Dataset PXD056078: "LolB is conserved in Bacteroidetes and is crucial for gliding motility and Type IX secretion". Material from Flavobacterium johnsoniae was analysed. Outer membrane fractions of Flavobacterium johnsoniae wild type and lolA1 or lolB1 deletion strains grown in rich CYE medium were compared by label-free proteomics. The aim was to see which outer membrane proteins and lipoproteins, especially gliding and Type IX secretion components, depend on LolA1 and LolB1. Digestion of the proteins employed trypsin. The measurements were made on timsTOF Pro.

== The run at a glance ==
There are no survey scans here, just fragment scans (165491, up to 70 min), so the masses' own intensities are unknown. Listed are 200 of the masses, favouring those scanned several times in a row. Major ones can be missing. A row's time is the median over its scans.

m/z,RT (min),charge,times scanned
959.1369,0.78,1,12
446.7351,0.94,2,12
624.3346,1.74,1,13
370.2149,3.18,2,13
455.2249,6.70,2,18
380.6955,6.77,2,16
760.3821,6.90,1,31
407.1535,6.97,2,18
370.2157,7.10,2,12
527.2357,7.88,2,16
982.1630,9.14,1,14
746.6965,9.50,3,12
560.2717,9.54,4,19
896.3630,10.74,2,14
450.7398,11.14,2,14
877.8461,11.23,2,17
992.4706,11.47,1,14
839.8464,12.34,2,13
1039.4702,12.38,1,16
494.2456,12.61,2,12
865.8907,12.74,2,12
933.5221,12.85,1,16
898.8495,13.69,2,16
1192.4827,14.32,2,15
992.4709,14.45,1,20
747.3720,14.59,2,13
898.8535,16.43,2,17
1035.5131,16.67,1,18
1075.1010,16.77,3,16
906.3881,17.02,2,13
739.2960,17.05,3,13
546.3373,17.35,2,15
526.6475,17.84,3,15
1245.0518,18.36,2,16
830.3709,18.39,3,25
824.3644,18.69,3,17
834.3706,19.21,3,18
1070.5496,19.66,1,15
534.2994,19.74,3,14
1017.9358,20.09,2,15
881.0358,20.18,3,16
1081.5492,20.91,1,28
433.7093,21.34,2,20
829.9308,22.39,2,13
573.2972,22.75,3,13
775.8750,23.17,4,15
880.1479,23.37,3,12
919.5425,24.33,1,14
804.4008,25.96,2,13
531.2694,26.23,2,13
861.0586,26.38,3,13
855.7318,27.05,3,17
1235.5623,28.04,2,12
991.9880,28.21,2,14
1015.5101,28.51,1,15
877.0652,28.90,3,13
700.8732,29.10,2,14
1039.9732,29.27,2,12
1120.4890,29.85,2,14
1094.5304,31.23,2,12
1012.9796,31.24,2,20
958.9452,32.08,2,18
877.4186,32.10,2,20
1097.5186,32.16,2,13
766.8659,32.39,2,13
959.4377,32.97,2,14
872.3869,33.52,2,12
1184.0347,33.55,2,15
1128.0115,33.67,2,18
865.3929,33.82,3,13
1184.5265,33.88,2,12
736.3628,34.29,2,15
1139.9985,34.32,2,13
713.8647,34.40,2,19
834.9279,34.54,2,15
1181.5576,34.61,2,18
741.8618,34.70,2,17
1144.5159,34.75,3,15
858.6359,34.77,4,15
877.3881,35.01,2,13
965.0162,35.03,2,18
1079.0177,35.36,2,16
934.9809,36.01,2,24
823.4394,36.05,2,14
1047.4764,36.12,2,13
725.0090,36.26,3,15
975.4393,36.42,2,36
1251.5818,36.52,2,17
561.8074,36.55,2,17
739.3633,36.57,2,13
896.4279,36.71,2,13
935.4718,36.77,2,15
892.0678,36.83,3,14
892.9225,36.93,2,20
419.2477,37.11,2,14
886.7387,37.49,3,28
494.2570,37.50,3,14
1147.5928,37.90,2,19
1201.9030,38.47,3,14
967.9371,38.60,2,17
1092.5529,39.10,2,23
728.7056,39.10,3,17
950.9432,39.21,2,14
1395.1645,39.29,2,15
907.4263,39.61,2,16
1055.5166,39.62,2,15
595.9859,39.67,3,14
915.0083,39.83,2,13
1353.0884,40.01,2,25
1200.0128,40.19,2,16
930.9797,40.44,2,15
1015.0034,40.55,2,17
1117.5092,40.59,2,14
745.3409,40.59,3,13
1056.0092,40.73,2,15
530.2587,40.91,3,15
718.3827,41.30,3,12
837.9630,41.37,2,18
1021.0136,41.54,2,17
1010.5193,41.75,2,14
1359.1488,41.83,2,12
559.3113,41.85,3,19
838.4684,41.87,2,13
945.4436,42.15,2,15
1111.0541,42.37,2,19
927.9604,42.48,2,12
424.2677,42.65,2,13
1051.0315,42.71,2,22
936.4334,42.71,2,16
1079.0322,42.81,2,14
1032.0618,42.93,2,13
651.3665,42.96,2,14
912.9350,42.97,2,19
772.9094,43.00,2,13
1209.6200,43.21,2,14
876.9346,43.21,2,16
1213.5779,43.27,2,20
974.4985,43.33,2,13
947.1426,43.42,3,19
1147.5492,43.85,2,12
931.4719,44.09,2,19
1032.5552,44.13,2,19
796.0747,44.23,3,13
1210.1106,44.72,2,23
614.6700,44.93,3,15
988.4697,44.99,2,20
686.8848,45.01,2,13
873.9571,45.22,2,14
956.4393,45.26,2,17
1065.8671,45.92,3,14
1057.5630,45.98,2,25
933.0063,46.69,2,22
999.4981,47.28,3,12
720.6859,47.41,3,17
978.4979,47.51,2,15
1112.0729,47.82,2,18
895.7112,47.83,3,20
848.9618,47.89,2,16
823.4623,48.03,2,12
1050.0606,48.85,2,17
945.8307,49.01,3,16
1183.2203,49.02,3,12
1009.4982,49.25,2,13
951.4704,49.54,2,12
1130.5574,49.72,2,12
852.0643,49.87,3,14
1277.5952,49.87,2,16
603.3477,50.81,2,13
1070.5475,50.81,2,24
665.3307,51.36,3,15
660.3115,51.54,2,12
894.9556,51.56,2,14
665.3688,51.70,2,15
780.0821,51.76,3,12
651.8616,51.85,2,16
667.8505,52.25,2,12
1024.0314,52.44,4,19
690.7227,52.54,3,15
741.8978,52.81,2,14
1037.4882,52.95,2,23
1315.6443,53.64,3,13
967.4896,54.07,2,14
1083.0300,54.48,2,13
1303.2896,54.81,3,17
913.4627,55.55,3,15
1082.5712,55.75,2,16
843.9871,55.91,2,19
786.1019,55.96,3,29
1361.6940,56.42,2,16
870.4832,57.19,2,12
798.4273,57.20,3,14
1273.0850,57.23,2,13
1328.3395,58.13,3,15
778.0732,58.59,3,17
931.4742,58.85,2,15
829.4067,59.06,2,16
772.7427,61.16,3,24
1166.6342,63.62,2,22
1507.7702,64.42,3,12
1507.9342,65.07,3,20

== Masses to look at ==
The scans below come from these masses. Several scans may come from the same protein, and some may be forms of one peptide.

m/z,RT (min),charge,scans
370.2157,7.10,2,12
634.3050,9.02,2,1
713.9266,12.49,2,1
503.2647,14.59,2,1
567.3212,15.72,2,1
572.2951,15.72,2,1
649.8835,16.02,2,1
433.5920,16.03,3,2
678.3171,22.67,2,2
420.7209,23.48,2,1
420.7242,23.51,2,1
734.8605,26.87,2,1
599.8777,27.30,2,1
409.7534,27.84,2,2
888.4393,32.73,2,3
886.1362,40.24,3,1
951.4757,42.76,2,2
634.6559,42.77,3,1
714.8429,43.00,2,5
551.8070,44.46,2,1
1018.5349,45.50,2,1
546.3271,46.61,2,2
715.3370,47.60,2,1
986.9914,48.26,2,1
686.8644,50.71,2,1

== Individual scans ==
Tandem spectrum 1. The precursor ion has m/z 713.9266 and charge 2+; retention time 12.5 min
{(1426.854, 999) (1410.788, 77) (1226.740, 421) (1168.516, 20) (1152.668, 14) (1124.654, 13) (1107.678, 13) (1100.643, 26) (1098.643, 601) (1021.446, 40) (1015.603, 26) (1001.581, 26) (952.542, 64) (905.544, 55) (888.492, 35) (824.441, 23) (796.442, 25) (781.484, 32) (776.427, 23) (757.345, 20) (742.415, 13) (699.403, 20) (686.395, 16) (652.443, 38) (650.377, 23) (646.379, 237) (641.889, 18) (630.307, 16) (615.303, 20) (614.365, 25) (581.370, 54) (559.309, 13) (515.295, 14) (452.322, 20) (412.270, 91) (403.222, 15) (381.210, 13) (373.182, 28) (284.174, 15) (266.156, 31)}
Putative peptide: SLKPLLEPHHKK (99%)
From: Shikimate dehydrogenase (SAMN05444388_105337, A0A1M5PDT7)
Identified fragments: 403.22 is internal-HHK | 412.27 is y3 | 452.32 is internal-LKPL | 646.38 is y5 | 652.44 is b6 | 781.48 is b7 | 888.49 is y7 | 1001.58 is y8 | 1015.60 is b9 | 1098.64 is y9 | 1124.65 is a10 | 1152.67 is b10 | 1226.74 is y10 | 1426.85 is prec

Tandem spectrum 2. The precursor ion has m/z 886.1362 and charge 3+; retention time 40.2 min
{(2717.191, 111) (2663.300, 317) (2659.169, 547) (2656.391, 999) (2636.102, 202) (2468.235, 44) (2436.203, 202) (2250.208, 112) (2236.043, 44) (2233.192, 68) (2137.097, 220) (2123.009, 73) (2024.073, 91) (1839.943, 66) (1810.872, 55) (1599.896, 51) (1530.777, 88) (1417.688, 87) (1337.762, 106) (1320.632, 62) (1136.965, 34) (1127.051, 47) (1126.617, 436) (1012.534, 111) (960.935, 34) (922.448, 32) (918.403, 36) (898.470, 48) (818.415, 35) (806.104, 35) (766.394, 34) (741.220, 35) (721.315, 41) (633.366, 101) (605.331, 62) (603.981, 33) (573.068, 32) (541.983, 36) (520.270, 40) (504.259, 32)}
Putative peptide: VSGYIINDDSKQPLPNVNIINTNK (90%)
From: CarboxypepD_reg-like domain-containing protein (SAMN05444388_105148, A0A1M5NWE5)
Identified fragments: 520.27 is b5 | 633.37 is b6 | 1012.53 is y18²⁺ | 1126.62 is y10 | 1320.63 is b12 | 1417.69 is b13 | 1530.78 is b14 | 2024.07 is y18 | 2137.10 is y19 | 2233.19 is y20-NH3 | 2250.21 is y20 | 2656.39 is prec

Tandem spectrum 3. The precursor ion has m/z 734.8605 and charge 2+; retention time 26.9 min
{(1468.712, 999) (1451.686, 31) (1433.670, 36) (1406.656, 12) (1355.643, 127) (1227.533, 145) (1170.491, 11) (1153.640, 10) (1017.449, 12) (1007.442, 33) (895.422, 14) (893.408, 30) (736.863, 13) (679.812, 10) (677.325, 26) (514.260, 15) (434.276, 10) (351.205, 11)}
Putative peptide: LKGYNTDYYGFK (99%)
From: Shikimate dehydrogenase (SAMN05444388_105337, A0A1M5PDT7)
Identified fragments: 351.21 is y3 | 514.26 is y4 | 677.33 is y5 | 893.41 is y7 | 1007.44 is y8 | 1170.49 is y9 | 1227.53 is y10 | 1355.64 is y11 | 1468.71 is prec

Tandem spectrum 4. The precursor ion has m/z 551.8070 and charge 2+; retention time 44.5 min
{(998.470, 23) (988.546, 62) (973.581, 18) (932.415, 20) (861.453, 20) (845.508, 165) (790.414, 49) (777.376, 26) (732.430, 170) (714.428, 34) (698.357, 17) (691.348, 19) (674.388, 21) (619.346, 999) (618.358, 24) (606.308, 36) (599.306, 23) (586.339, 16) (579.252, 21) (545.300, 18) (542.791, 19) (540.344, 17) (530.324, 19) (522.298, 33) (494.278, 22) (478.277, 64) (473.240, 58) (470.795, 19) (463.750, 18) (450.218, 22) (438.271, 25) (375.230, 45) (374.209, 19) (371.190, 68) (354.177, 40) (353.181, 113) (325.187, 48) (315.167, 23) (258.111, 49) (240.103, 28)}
Putative peptide: EQIIPFLDK (99%)
From: Shikimate dehydrogenase (SAMN05444388_105337, A0A1M5PDT7)
Identified fragments: 240.10 is b2-H2O | 258.11 is b2 | 353.18 is b3-H2O | 371.19 is b3 | 375.23 is y3 | 473.24 is internal-PFLD | 478.28 is y8-H2O²⁺ | 522.30 is y4 | 619.35 is y5 | 714.43 is y6-H2O | 732.43 is y6 | 845.51 is y7 | 973.58 is y8

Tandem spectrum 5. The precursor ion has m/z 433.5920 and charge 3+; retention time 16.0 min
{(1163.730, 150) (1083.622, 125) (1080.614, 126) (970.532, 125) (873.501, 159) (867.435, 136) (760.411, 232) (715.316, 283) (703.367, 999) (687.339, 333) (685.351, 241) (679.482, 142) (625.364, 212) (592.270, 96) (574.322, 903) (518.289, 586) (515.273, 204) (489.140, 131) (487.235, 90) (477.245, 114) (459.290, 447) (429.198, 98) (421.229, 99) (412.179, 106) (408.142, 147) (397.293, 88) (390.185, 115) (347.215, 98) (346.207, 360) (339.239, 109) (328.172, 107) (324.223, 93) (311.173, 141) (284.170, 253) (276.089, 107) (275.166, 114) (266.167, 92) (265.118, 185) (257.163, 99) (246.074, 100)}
Relative to scan 1, this peptide measures about 128.08 Da lighter. Shifted by that mass: scan 1's y5 to 518.29 (y4 here), y7 to 760.41 (y6 here), y8 to 873.50 (y7 here).
Putative peptide: SLKPLLEPHHK (99%)
From: Shikimate dehydrogenase (SAMN05444388_105337, A0A1M5PDT7)
Identified fragments: 284.17 is y2 | 421.23 is y3 | 518.29 is y4 | 760.41 is y6 | 873.50 is y7 | 970.53 is y8 | 1080.61 is y9-H2O

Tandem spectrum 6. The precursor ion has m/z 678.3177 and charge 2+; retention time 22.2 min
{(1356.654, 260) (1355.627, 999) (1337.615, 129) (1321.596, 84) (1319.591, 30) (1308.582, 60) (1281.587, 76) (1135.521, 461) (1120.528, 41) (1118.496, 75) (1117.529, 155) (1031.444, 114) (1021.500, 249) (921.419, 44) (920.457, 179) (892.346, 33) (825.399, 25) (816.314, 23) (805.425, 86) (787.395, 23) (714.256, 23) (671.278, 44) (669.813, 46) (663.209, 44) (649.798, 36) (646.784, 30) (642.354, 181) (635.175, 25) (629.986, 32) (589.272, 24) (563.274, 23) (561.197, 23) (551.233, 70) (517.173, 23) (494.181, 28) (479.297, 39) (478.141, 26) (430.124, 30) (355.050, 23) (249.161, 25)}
Putative peptide: GYNTDYYGFKK (99%)
From: Shikimate dehydrogenase (SAMN05444388_105337, A0A1M5PDT7)
Identified fragments: 479.30 is y4 | 642.35 is y5 | 649.80 is y10²⁺ | 669.81 is prec-NH3²⁺ | 805.43 is y6 | 920.46 is y7 | 1021.50 is y8 | 1117.53 is y9-H2O | 1118.50 is y9-NH3 | 1135.52 is y9 | 1281.59 is y10-NH3 | 1355.63 is prec

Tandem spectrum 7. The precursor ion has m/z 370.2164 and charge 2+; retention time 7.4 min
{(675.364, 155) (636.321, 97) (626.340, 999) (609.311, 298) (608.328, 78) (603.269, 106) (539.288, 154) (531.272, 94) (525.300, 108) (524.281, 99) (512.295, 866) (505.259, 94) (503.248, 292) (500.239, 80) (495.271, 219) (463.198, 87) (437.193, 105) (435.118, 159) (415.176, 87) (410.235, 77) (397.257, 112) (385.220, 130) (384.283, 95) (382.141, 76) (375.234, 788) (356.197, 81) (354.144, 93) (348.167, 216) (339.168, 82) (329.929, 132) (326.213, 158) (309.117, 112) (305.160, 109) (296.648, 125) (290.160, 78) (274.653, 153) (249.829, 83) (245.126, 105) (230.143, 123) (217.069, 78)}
Putative peptide: no confident match

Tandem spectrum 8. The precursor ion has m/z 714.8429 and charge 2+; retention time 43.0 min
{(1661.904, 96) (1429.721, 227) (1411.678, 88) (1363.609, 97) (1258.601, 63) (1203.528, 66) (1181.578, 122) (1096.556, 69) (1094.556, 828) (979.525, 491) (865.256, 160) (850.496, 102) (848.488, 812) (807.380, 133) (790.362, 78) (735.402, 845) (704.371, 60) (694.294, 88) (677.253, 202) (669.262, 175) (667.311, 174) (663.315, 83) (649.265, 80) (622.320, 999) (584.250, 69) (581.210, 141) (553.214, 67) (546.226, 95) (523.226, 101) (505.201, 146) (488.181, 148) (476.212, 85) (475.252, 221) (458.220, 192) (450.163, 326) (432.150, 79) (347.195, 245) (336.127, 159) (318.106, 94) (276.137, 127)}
Putative peptide: NGYDMLIFQAEK (99%)
From: Shikimate dehydrogenase (SAMN05444388_105337, A0A1M5PDT7)
Identified fragments: 276.14 is internal-FQ | 318.11 is b3-NH3 | 347.20 is y3 | 432.15 is b4-H2O | 450.16 is b4 | 458.22 is y4-NH3 | 475.25 is y4 | 476.21 is internal-FQAE | 523.23 is internal-YDML | 581.21 is b5 | 622.32 is y5 | 677.25 is b6-NH3 | 694.29 is b6 | 735.40 is y6 | 807.38 is b7 | 848.49 is y7 | 979.53 is y8 | 1094.56 is y9

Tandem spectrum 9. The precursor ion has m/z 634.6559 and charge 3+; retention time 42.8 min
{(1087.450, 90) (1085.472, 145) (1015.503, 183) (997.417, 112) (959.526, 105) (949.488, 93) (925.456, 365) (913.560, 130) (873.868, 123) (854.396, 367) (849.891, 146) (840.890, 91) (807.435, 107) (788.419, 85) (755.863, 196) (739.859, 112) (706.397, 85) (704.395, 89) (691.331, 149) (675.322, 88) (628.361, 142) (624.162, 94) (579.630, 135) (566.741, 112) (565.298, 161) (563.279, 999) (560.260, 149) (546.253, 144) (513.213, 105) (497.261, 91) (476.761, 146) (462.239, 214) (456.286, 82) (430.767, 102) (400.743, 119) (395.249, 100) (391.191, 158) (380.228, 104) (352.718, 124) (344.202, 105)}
Putative peptide: FLITQTIAC(cam)YQTASER (90%)
From: Phosphoglycerol transferase MdoB (SAMN05444388_1256, A0A1M6Y1X4)
Identified fragments: 391.19 is y3 | 462.24 is y4 | 546.25 is y5-NH3 | 563.28 is y5 | 691.33 is y6 | 704.40 is b6 | 755.86 is y13-H2O²⁺ | 854.40 is y7 | 997.42 is y8-NH3 | 1085.47 is y9

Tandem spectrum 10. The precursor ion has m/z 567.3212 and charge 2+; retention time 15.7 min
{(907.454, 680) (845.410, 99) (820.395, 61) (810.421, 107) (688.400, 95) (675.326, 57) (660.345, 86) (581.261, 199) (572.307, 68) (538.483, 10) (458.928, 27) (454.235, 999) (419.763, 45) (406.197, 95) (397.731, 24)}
Putative peptide: LIPTKENYR (90%)
From: CarboxypepD_reg-like domain-containing protein (SAMN05444388_105148, A0A1M5NWE5)
Identified fragments: 454.24 is y7²⁺ | 581.26 is y4 | 810.42 is y6 | 907.45 is y7

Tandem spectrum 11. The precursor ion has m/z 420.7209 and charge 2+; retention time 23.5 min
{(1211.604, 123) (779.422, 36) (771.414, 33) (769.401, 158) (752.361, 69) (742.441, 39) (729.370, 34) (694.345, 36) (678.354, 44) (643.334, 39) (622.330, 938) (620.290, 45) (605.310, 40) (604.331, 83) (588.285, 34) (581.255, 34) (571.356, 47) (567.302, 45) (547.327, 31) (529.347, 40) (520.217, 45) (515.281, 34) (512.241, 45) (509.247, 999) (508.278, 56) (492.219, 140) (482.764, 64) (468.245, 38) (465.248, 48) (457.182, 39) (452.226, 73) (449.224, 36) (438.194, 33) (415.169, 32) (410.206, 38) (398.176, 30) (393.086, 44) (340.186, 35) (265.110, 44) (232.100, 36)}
Putative peptide: AFIGNYR (99%)
From: Phosphoglycerol transferase MdoB (SAMN05444388_1256, A0A1M6Y1X4)
Identified fragments: 452.23 is y3 | 492.22 is y4-NH3 | 509.25 is y4 | 605.31 is y5-NH3 | 622.33 is y5 | 752.36 is y6-NH3 | 769.40 is y6

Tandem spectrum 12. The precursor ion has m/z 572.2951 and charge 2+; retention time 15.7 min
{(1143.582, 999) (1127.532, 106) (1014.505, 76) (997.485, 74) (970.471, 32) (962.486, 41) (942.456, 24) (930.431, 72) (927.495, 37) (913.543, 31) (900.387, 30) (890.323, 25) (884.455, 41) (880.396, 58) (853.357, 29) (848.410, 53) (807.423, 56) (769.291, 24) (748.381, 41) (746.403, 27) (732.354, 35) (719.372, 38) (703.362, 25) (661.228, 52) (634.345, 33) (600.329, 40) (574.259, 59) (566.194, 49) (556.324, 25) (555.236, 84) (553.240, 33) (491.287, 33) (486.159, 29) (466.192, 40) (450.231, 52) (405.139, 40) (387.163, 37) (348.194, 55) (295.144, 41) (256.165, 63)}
Putative peptide: no peptide assigned

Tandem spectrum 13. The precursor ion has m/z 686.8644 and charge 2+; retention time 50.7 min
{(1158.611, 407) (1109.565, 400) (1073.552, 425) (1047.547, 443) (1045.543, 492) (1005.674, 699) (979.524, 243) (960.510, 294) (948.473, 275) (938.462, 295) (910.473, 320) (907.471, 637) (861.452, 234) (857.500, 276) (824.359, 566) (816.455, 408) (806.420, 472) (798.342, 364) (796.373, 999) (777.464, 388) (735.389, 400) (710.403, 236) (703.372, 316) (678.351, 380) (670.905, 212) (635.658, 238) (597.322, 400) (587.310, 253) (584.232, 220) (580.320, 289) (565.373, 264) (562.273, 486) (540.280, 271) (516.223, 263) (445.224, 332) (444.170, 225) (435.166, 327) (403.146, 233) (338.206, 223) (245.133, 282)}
Putative peptide: no confident match

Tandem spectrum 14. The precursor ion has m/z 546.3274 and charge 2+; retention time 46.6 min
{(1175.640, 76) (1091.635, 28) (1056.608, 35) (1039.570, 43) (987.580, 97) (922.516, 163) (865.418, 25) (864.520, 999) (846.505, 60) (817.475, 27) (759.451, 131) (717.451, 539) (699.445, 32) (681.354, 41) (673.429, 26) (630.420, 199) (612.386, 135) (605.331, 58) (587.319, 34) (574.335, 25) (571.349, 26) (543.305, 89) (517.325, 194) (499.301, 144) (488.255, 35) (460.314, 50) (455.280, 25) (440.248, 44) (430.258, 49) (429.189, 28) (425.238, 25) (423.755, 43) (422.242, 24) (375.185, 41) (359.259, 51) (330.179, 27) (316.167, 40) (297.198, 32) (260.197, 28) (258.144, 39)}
Putative peptide: NIFSIGTVLK (99%)
From: Phosphoglycerol transferase MdoB (SAMN05444388_1256, A0A1M6Y1X4)
Identified fragments: 258.14 is internal-SIG | 260.20 is y2 | 423.76 is y8-H2O²⁺ | 460.31 is y4 | 630.42 is y6 | 699.45 is y7-H2O | 717.45 is y7 | 846.51 is y8-H2O | 864.52 is y8
Looks chimeric with: GIYFLPNLR (2+, m/z 546.81): 499.30 is y4 | 612.39 is y5 | 759.45 is y6 | 922.52 is y7

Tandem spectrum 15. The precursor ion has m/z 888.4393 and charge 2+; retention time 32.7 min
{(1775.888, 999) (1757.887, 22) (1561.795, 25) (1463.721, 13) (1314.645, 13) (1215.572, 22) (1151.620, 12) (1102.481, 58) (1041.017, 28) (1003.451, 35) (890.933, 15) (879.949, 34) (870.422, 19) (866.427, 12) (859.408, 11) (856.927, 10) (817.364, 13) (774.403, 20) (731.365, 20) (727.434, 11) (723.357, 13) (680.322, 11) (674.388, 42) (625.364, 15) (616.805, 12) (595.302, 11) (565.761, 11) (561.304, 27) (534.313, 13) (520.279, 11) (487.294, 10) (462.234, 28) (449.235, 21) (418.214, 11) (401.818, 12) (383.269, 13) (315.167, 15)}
Putative peptide: NTVFVIVADHC(cam)ASSAGK (90%)
From: Phosphoglycerol transferase MdoB (SAMN05444388_1256, A0A1M6Y1X4)
Identified fragments: 315.17 is b3 | 449.24 is y5 | 462.23 is b4 | 520.28 is y6 | 561.30 is b5 | 674.39 is b6 | 731.37 is y14²⁺ | 817.36 is y8 | 1102.48 is y11 | 1215.57 is y12 | 1314.65 is y13 | 1775.89 is prec

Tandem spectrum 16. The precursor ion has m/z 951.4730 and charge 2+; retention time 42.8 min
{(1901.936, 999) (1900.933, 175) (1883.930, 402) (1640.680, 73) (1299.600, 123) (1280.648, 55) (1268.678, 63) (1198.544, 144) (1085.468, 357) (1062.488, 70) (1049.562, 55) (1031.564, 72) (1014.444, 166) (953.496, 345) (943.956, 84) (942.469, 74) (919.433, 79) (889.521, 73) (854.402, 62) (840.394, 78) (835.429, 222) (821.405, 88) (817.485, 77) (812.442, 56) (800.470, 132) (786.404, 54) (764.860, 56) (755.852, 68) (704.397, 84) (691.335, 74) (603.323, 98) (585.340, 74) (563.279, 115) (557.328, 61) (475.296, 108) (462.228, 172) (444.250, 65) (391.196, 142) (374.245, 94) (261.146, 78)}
Same neutral mass as scan 9, in a different charge state and at about the same time. Recurring here: scan 9's b6, y3, y4, y5, y6, y7 and y9.
Putative peptide: FLITQTIAC(cam)YQTASER (99%)
From: Phosphoglycerol transferase MdoB (SAMN05444388_1256, A0A1M6Y1X4)
Identified fragments: 374.25 is b3 | 391.20 is y3 | 462.23 is y4 | 475.30 is b4 | 563.28 is y5 | 585.34 is b5-H2O | 691.34 is y6 | 704.40 is b6 | 755.85 is y13-H2O²⁺ | 764.86 is y13²⁺ | 800.47 is b7-NH3 | 817.49 is b7 | 821.41 is y14²⁺ | 854.40 is y7 | 942.47 is prec-H2O²⁺ | 1014.44 is y8 | 1085.47 is y9 | 1198.54 is y10 | 1299.60 is y11 | 1901.94 is prec

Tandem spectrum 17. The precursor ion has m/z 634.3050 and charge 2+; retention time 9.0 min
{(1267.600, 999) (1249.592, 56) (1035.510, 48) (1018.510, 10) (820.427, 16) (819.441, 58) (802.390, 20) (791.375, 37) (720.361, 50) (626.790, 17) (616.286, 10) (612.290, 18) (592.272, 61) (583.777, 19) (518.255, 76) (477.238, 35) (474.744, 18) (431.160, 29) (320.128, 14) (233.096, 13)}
Putative peptide: TMSEVKDTSNR (99%)
From: Phosphoglycerol transferase MdoB (SAMN05444388_1256, A0A1M6Y1X4)
Identified fragments: 233.10 is b2 | 320.13 is b3 | 431.16 is b4-H2O | 474.74 is y8²⁺ | 477.24 is y4 | 518.26 is y9²⁺ | 583.78 is y10²⁺ | 592.27 is y5 | 720.36 is y6 | 791.38 is b7 | 802.39 is y7-NH3 | 819.44 is y7 | 1035.51 is y9 | 1267.60 is prec

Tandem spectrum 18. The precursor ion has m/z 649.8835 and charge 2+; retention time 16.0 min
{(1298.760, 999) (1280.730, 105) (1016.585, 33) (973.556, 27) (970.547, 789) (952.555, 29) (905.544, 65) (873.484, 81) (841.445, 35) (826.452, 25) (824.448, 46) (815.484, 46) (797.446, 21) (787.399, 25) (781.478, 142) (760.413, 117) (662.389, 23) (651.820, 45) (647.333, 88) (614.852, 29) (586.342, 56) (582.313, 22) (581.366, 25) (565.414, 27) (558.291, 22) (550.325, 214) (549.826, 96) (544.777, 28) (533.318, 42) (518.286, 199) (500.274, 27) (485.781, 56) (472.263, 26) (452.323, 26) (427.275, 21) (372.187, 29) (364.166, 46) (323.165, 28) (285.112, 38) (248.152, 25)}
Same neutral mass as scan 5, in a different charge state and at about the same time. The peaks in common include that scan's y4, y6, y7 and y8.
Putative peptide: SLKPLLEPHHK (99%)
From: Shikimate dehydrogenase (SAMN05444388_105337, A0A1M5PDT7)
Identified fragments: 452.32 is internal-LKPL | 485.78 is y8²⁺ | 500.27 is y4-H2O | 518.29 is y4 | 549.83 is y9²⁺ | 550.33 is internal-PLLEP | 647.33 is y5 | 760.41 is y6 | 781.48 is b7 | 873.48 is y7 | 952.56 is y8-H2O | 970.55 is y8 | 1298.76 is prec

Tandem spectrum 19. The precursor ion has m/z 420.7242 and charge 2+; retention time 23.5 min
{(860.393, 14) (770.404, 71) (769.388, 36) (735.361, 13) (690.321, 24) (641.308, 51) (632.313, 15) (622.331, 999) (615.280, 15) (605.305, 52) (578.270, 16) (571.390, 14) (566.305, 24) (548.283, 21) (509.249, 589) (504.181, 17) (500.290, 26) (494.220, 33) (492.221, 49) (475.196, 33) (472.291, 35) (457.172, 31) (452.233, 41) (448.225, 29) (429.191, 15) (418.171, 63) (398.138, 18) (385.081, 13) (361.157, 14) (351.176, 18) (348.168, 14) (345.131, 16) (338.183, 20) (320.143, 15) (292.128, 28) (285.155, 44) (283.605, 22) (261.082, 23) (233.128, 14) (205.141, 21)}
Same precursor as scan 11 and at about the same time. Shared peaks include that scan's y3, y4 and y5.
Putative peptide: AFIGNYR (99%)
From: Phosphoglycerol transferase MdoB (SAMN05444388_1256, A0A1M6Y1X4)
Identified fragments: 285.16 is internal-IGN | 338.18 is y2 | 452.23 is y3 | 492.22 is y4-NH3 | 509.25 is y4 | 605.31 is y5-NH3 | 622.33 is y5

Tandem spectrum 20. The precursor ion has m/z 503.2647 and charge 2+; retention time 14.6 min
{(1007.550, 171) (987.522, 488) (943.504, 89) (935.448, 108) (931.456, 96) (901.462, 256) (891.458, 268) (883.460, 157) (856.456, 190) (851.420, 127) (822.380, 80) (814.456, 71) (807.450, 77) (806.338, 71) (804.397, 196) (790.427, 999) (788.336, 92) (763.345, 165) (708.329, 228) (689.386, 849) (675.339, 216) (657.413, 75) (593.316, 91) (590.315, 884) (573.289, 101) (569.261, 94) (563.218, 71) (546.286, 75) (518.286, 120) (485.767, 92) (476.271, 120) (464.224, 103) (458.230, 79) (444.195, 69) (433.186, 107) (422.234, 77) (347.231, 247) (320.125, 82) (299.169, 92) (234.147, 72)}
Putative peptide: NTTVNELSK (99%)
From: Phosphoglycerol transferase MdoB (SAMN05444388_1256, A0A1M6Y1X4)
Identified fragments: 234.15 is y2 | 347.23 is y3 | 476.27 is y4 | 573.29 is y5-NH3 | 590.32 is y5 | 689.39 is y6 | 790.43 is y7

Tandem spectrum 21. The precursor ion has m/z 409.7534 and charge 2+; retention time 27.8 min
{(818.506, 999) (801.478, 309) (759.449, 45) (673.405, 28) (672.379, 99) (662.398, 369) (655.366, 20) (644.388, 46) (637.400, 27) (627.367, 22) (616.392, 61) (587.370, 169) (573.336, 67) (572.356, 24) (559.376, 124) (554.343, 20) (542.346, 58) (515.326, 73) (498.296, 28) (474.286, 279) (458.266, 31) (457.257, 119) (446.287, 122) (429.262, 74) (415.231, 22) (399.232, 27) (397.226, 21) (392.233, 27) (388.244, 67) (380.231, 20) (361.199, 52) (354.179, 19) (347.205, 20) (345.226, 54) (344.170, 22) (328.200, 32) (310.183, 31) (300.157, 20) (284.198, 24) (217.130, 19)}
Putative peptide: RFGLLGR (99%)
From: Shikimate dehydrogenase (SAMN05444388_105337, A0A1M5PDT7)
Identified fragments: 284.20 is internal-GLL | 328.20 is y3-NH3 | 344.17 is b3-NH3 | 345.23 is y3 | 361.20 is b3 | 446.29 is a4 | 457.26 is b4-NH3 | 474.29 is b4 | 498.30 is y5-NH3 | 515.33 is y5 | 559.38 is a5 | 587.37 is b5 | 616.39 is a6 | 627.37 is b6-NH3 | 644.39 is b6 | 662.40 is y6 | 818.51 is prec

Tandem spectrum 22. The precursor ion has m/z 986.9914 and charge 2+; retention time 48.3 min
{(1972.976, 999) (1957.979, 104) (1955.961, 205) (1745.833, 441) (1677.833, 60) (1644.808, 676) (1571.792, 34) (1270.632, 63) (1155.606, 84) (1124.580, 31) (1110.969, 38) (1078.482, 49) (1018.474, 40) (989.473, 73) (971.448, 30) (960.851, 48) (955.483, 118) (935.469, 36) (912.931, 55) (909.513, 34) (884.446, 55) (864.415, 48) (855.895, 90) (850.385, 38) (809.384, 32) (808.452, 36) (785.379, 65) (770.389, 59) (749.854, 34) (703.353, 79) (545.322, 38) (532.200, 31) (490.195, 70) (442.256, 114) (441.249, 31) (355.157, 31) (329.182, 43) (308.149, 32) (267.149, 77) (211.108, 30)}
Putative peptide: NITPNYDSLANESIFFK (90%)
From: Phosphoglycerol transferase MdoB (SAMN05444388_1256, A0A1M6Y1X4)
Identified fragments: 211.11 is b2-NH3 | 329.18 is b3 | 441.25 is y3 | 490.20 is internal-PNYD | 703.35 is b6 | 864.42 is y15-H2O²⁺ | 884.45 is y7 | 955.48 is y8 | 1018.47 is b9 | 1155.61 is y10 | 1270.63 is y11 | 1644.81 is y14 | 1745.83 is y15 | 1972.98 is prec

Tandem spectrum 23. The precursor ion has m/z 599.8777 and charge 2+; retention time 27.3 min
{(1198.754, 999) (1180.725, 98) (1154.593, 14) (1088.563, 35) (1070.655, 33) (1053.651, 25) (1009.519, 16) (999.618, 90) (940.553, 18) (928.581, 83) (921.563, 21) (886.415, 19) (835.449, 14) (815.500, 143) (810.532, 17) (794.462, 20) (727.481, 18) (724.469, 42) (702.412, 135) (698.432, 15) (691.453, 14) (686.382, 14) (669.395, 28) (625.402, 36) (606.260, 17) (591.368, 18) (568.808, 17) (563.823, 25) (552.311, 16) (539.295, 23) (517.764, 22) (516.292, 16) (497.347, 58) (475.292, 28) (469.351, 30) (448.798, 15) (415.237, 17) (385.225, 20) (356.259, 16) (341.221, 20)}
Putative peptide: KAALIGAVNTIK (99%)
From: Shikimate dehydrogenase (SAMN05444388_105337, A0A1M5PDT7)
Identified fragments: 469.35 is a5 | 475.29 is y4 | 497.35 is b5 | 591.37 is prec-NH3²⁺ | 625.40 is b7 | 702.41 is y7 | 724.47 is b8 | 815.50 is y8 | 928.58 is y9 | 999.62 is y10 | 1070.66 is y11 | 1198.75 is prec

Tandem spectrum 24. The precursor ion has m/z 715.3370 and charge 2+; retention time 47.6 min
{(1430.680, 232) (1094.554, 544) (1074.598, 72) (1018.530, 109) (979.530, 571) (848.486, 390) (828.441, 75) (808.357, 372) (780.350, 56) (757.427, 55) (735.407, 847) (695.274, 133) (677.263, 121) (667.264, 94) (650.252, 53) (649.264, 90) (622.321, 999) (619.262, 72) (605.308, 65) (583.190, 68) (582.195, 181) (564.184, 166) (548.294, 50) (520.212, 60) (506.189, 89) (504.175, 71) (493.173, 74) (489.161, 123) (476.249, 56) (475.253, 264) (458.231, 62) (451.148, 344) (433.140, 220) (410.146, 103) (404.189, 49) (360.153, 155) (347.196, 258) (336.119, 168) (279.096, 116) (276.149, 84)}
Relative to scan 8, the neutral mass is about 0.99 Da heavier. Recurring here: scan 8's y3, y4, y5, y6, y7, y8 and y9. Moved by the same mass: scan 8's b4 to 451.15, b5 to 582.20, b6 to 695.27, b7 to 808.36.
Putative peptide: N(deam)GYDMLIFQAEK (99%)
From: Shikimate dehydrogenase (SAMN05444388_105337, A0A1M5PDT7)
Identified fragments: 279.10 is internal-YD | 336.12 is b3 | 347.20 is y3 | 433.14 is b4-H2O | 451.15 is b4 | 458.23 is y4-NH3 | 475.25 is y4 | 564.18 is b5-H2O | 582.20 is b5 | 622.32 is y5 | 677.26 is b6-H2O | 695.27 is b6 | 735.41 is y6 | 808.36 is b7 | 848.49 is y7 | 979.53 is y8 | 1094.55 is y9

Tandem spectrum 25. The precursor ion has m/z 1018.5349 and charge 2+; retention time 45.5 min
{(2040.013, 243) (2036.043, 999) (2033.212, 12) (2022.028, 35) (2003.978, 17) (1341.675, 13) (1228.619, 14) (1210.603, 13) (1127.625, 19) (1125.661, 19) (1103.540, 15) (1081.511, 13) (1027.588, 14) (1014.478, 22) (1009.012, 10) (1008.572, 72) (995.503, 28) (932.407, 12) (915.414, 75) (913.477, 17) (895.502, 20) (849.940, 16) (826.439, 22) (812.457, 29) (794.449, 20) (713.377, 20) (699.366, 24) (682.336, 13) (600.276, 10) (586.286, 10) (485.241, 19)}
Putative peptide: HIAYDLIYNPAETQFLK (90%)
From: Shikimate dehydrogenase (SAMN05444388_105337, A0A1M5PDT7)
Identified fragments: 485.24 is b4 | 600.28 is b5 | 826.44 is b7 | 1103.54 is b9 | 1210.60 is y10 | 2036.04 is prec

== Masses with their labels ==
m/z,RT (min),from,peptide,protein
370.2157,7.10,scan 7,no label,-
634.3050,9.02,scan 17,TMSEVKDTSNR,Phosphoglycerol transferase MdoB (A0A1M6Y1X4)
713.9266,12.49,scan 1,SLKPLLEPHHKK,Shikimate dehydrogenase (A0A1M5PDT7)
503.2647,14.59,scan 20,NTTVNELSK,Phosphoglycerol transferase MdoB (A0A1M6Y1X4)
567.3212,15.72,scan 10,LIPTKENYR,CarboxypepD_reg-like domain-containing protein (A0A1M5NWE5)
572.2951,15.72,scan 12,no label,-
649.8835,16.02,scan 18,SLKPLLEPHHK,Shikimate dehydrogenase (A0A1M5PDT7)
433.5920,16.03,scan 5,SLKPLLEPHHK,Shikimate dehydrogenase (A0A1M5PDT7)
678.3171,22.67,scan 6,GYNTDYYGFKK,Shikimate dehydrogenase (A0A1M5PDT7)
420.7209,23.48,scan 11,AFIGNYR,Phosphoglycerol transferase MdoB (A0A1M6Y1X4)
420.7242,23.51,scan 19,AFIGNYR,Phosphoglycerol transferase MdoB (A0A1M6Y1X4)
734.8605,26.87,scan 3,LKGYNTDYYGFK,Shikimate dehydrogenase (A0A1M5PDT7)
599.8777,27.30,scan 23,KAALIGAVNTIK,Shikimate dehydrogenase (A0A1M5PDT7)
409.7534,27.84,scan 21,RFGLLGR,Shikimate dehydrogenase (A0A1M5PDT7)
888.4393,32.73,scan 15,NTVFVIVADHC(cam)ASSAGK,Phosphoglycerol transferase MdoB (A0A1M6Y1X4)
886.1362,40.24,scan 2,VSGYIINDDSKQPLPNVNIINTNK,CarboxypepD_reg-like domain-containing protein (A0A1M5NWE5)
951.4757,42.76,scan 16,FLITQTIAC(cam)YQTASER,Phosphoglycerol transferase MdoB (A0A1M6Y1X4)
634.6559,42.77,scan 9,FLITQTIAC(cam)YQTASER,Phosphoglycerol transferase MdoB (A0A1M6Y1X4)
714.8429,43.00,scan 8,NGYDMLIFQAEK,Shikimate dehydrogenase (A0A1M5PDT7)
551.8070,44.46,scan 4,EQIIPFLDK,Shikimate dehydrogenase (A0A1M5PDT7)
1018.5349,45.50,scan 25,HIAYDLIYNPAETQFLK,Shikimate dehydrogenase (A0A1M5PDT7)
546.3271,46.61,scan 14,NIFSIGTVLK,Phosphoglycerol transferase MdoB (A0A1M6Y1X4)
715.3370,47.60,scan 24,N(deam)GYDMLIFQAEK,Shikimate dehydrogenase (A0A1M5PDT7)
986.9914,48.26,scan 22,NITPNYDSLANESIFFK,Phosphoglycerol transferase MdoB (A0A1M6Y1X4)
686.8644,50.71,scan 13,no label,-

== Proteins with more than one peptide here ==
- Scans 1, 3, 4, 5, 6, 8, 18, 21, 23, 24 and 25: 9 peptides of Shikimate dehydrogenase (SAMN05444388_105337, A0A1M5PDT7). These scans cover residues 8-14, 71-79, 83-94, 101-125, 204-220 and 231-242 of its 249 residues.
- Scans 2 and 10: 2 peptides of CarboxypepD_reg-like domain-containing protein (SAMN05444388_105148, A0A1M5NWE5). These scans cover residues 29-52 and 129-137 of its 257 residues.
- Scans 9, 11, 14, 15, 16, 17, 19, 20 and 22: 7 peptides of Phosphoglycerol transferase MdoB (SAMN05444388_1256, A0A1M6Y1X4). These scans cover residues 206-214, 303-319, 355-364, 503-519, 583-589 and 619-645 of its 656 residues.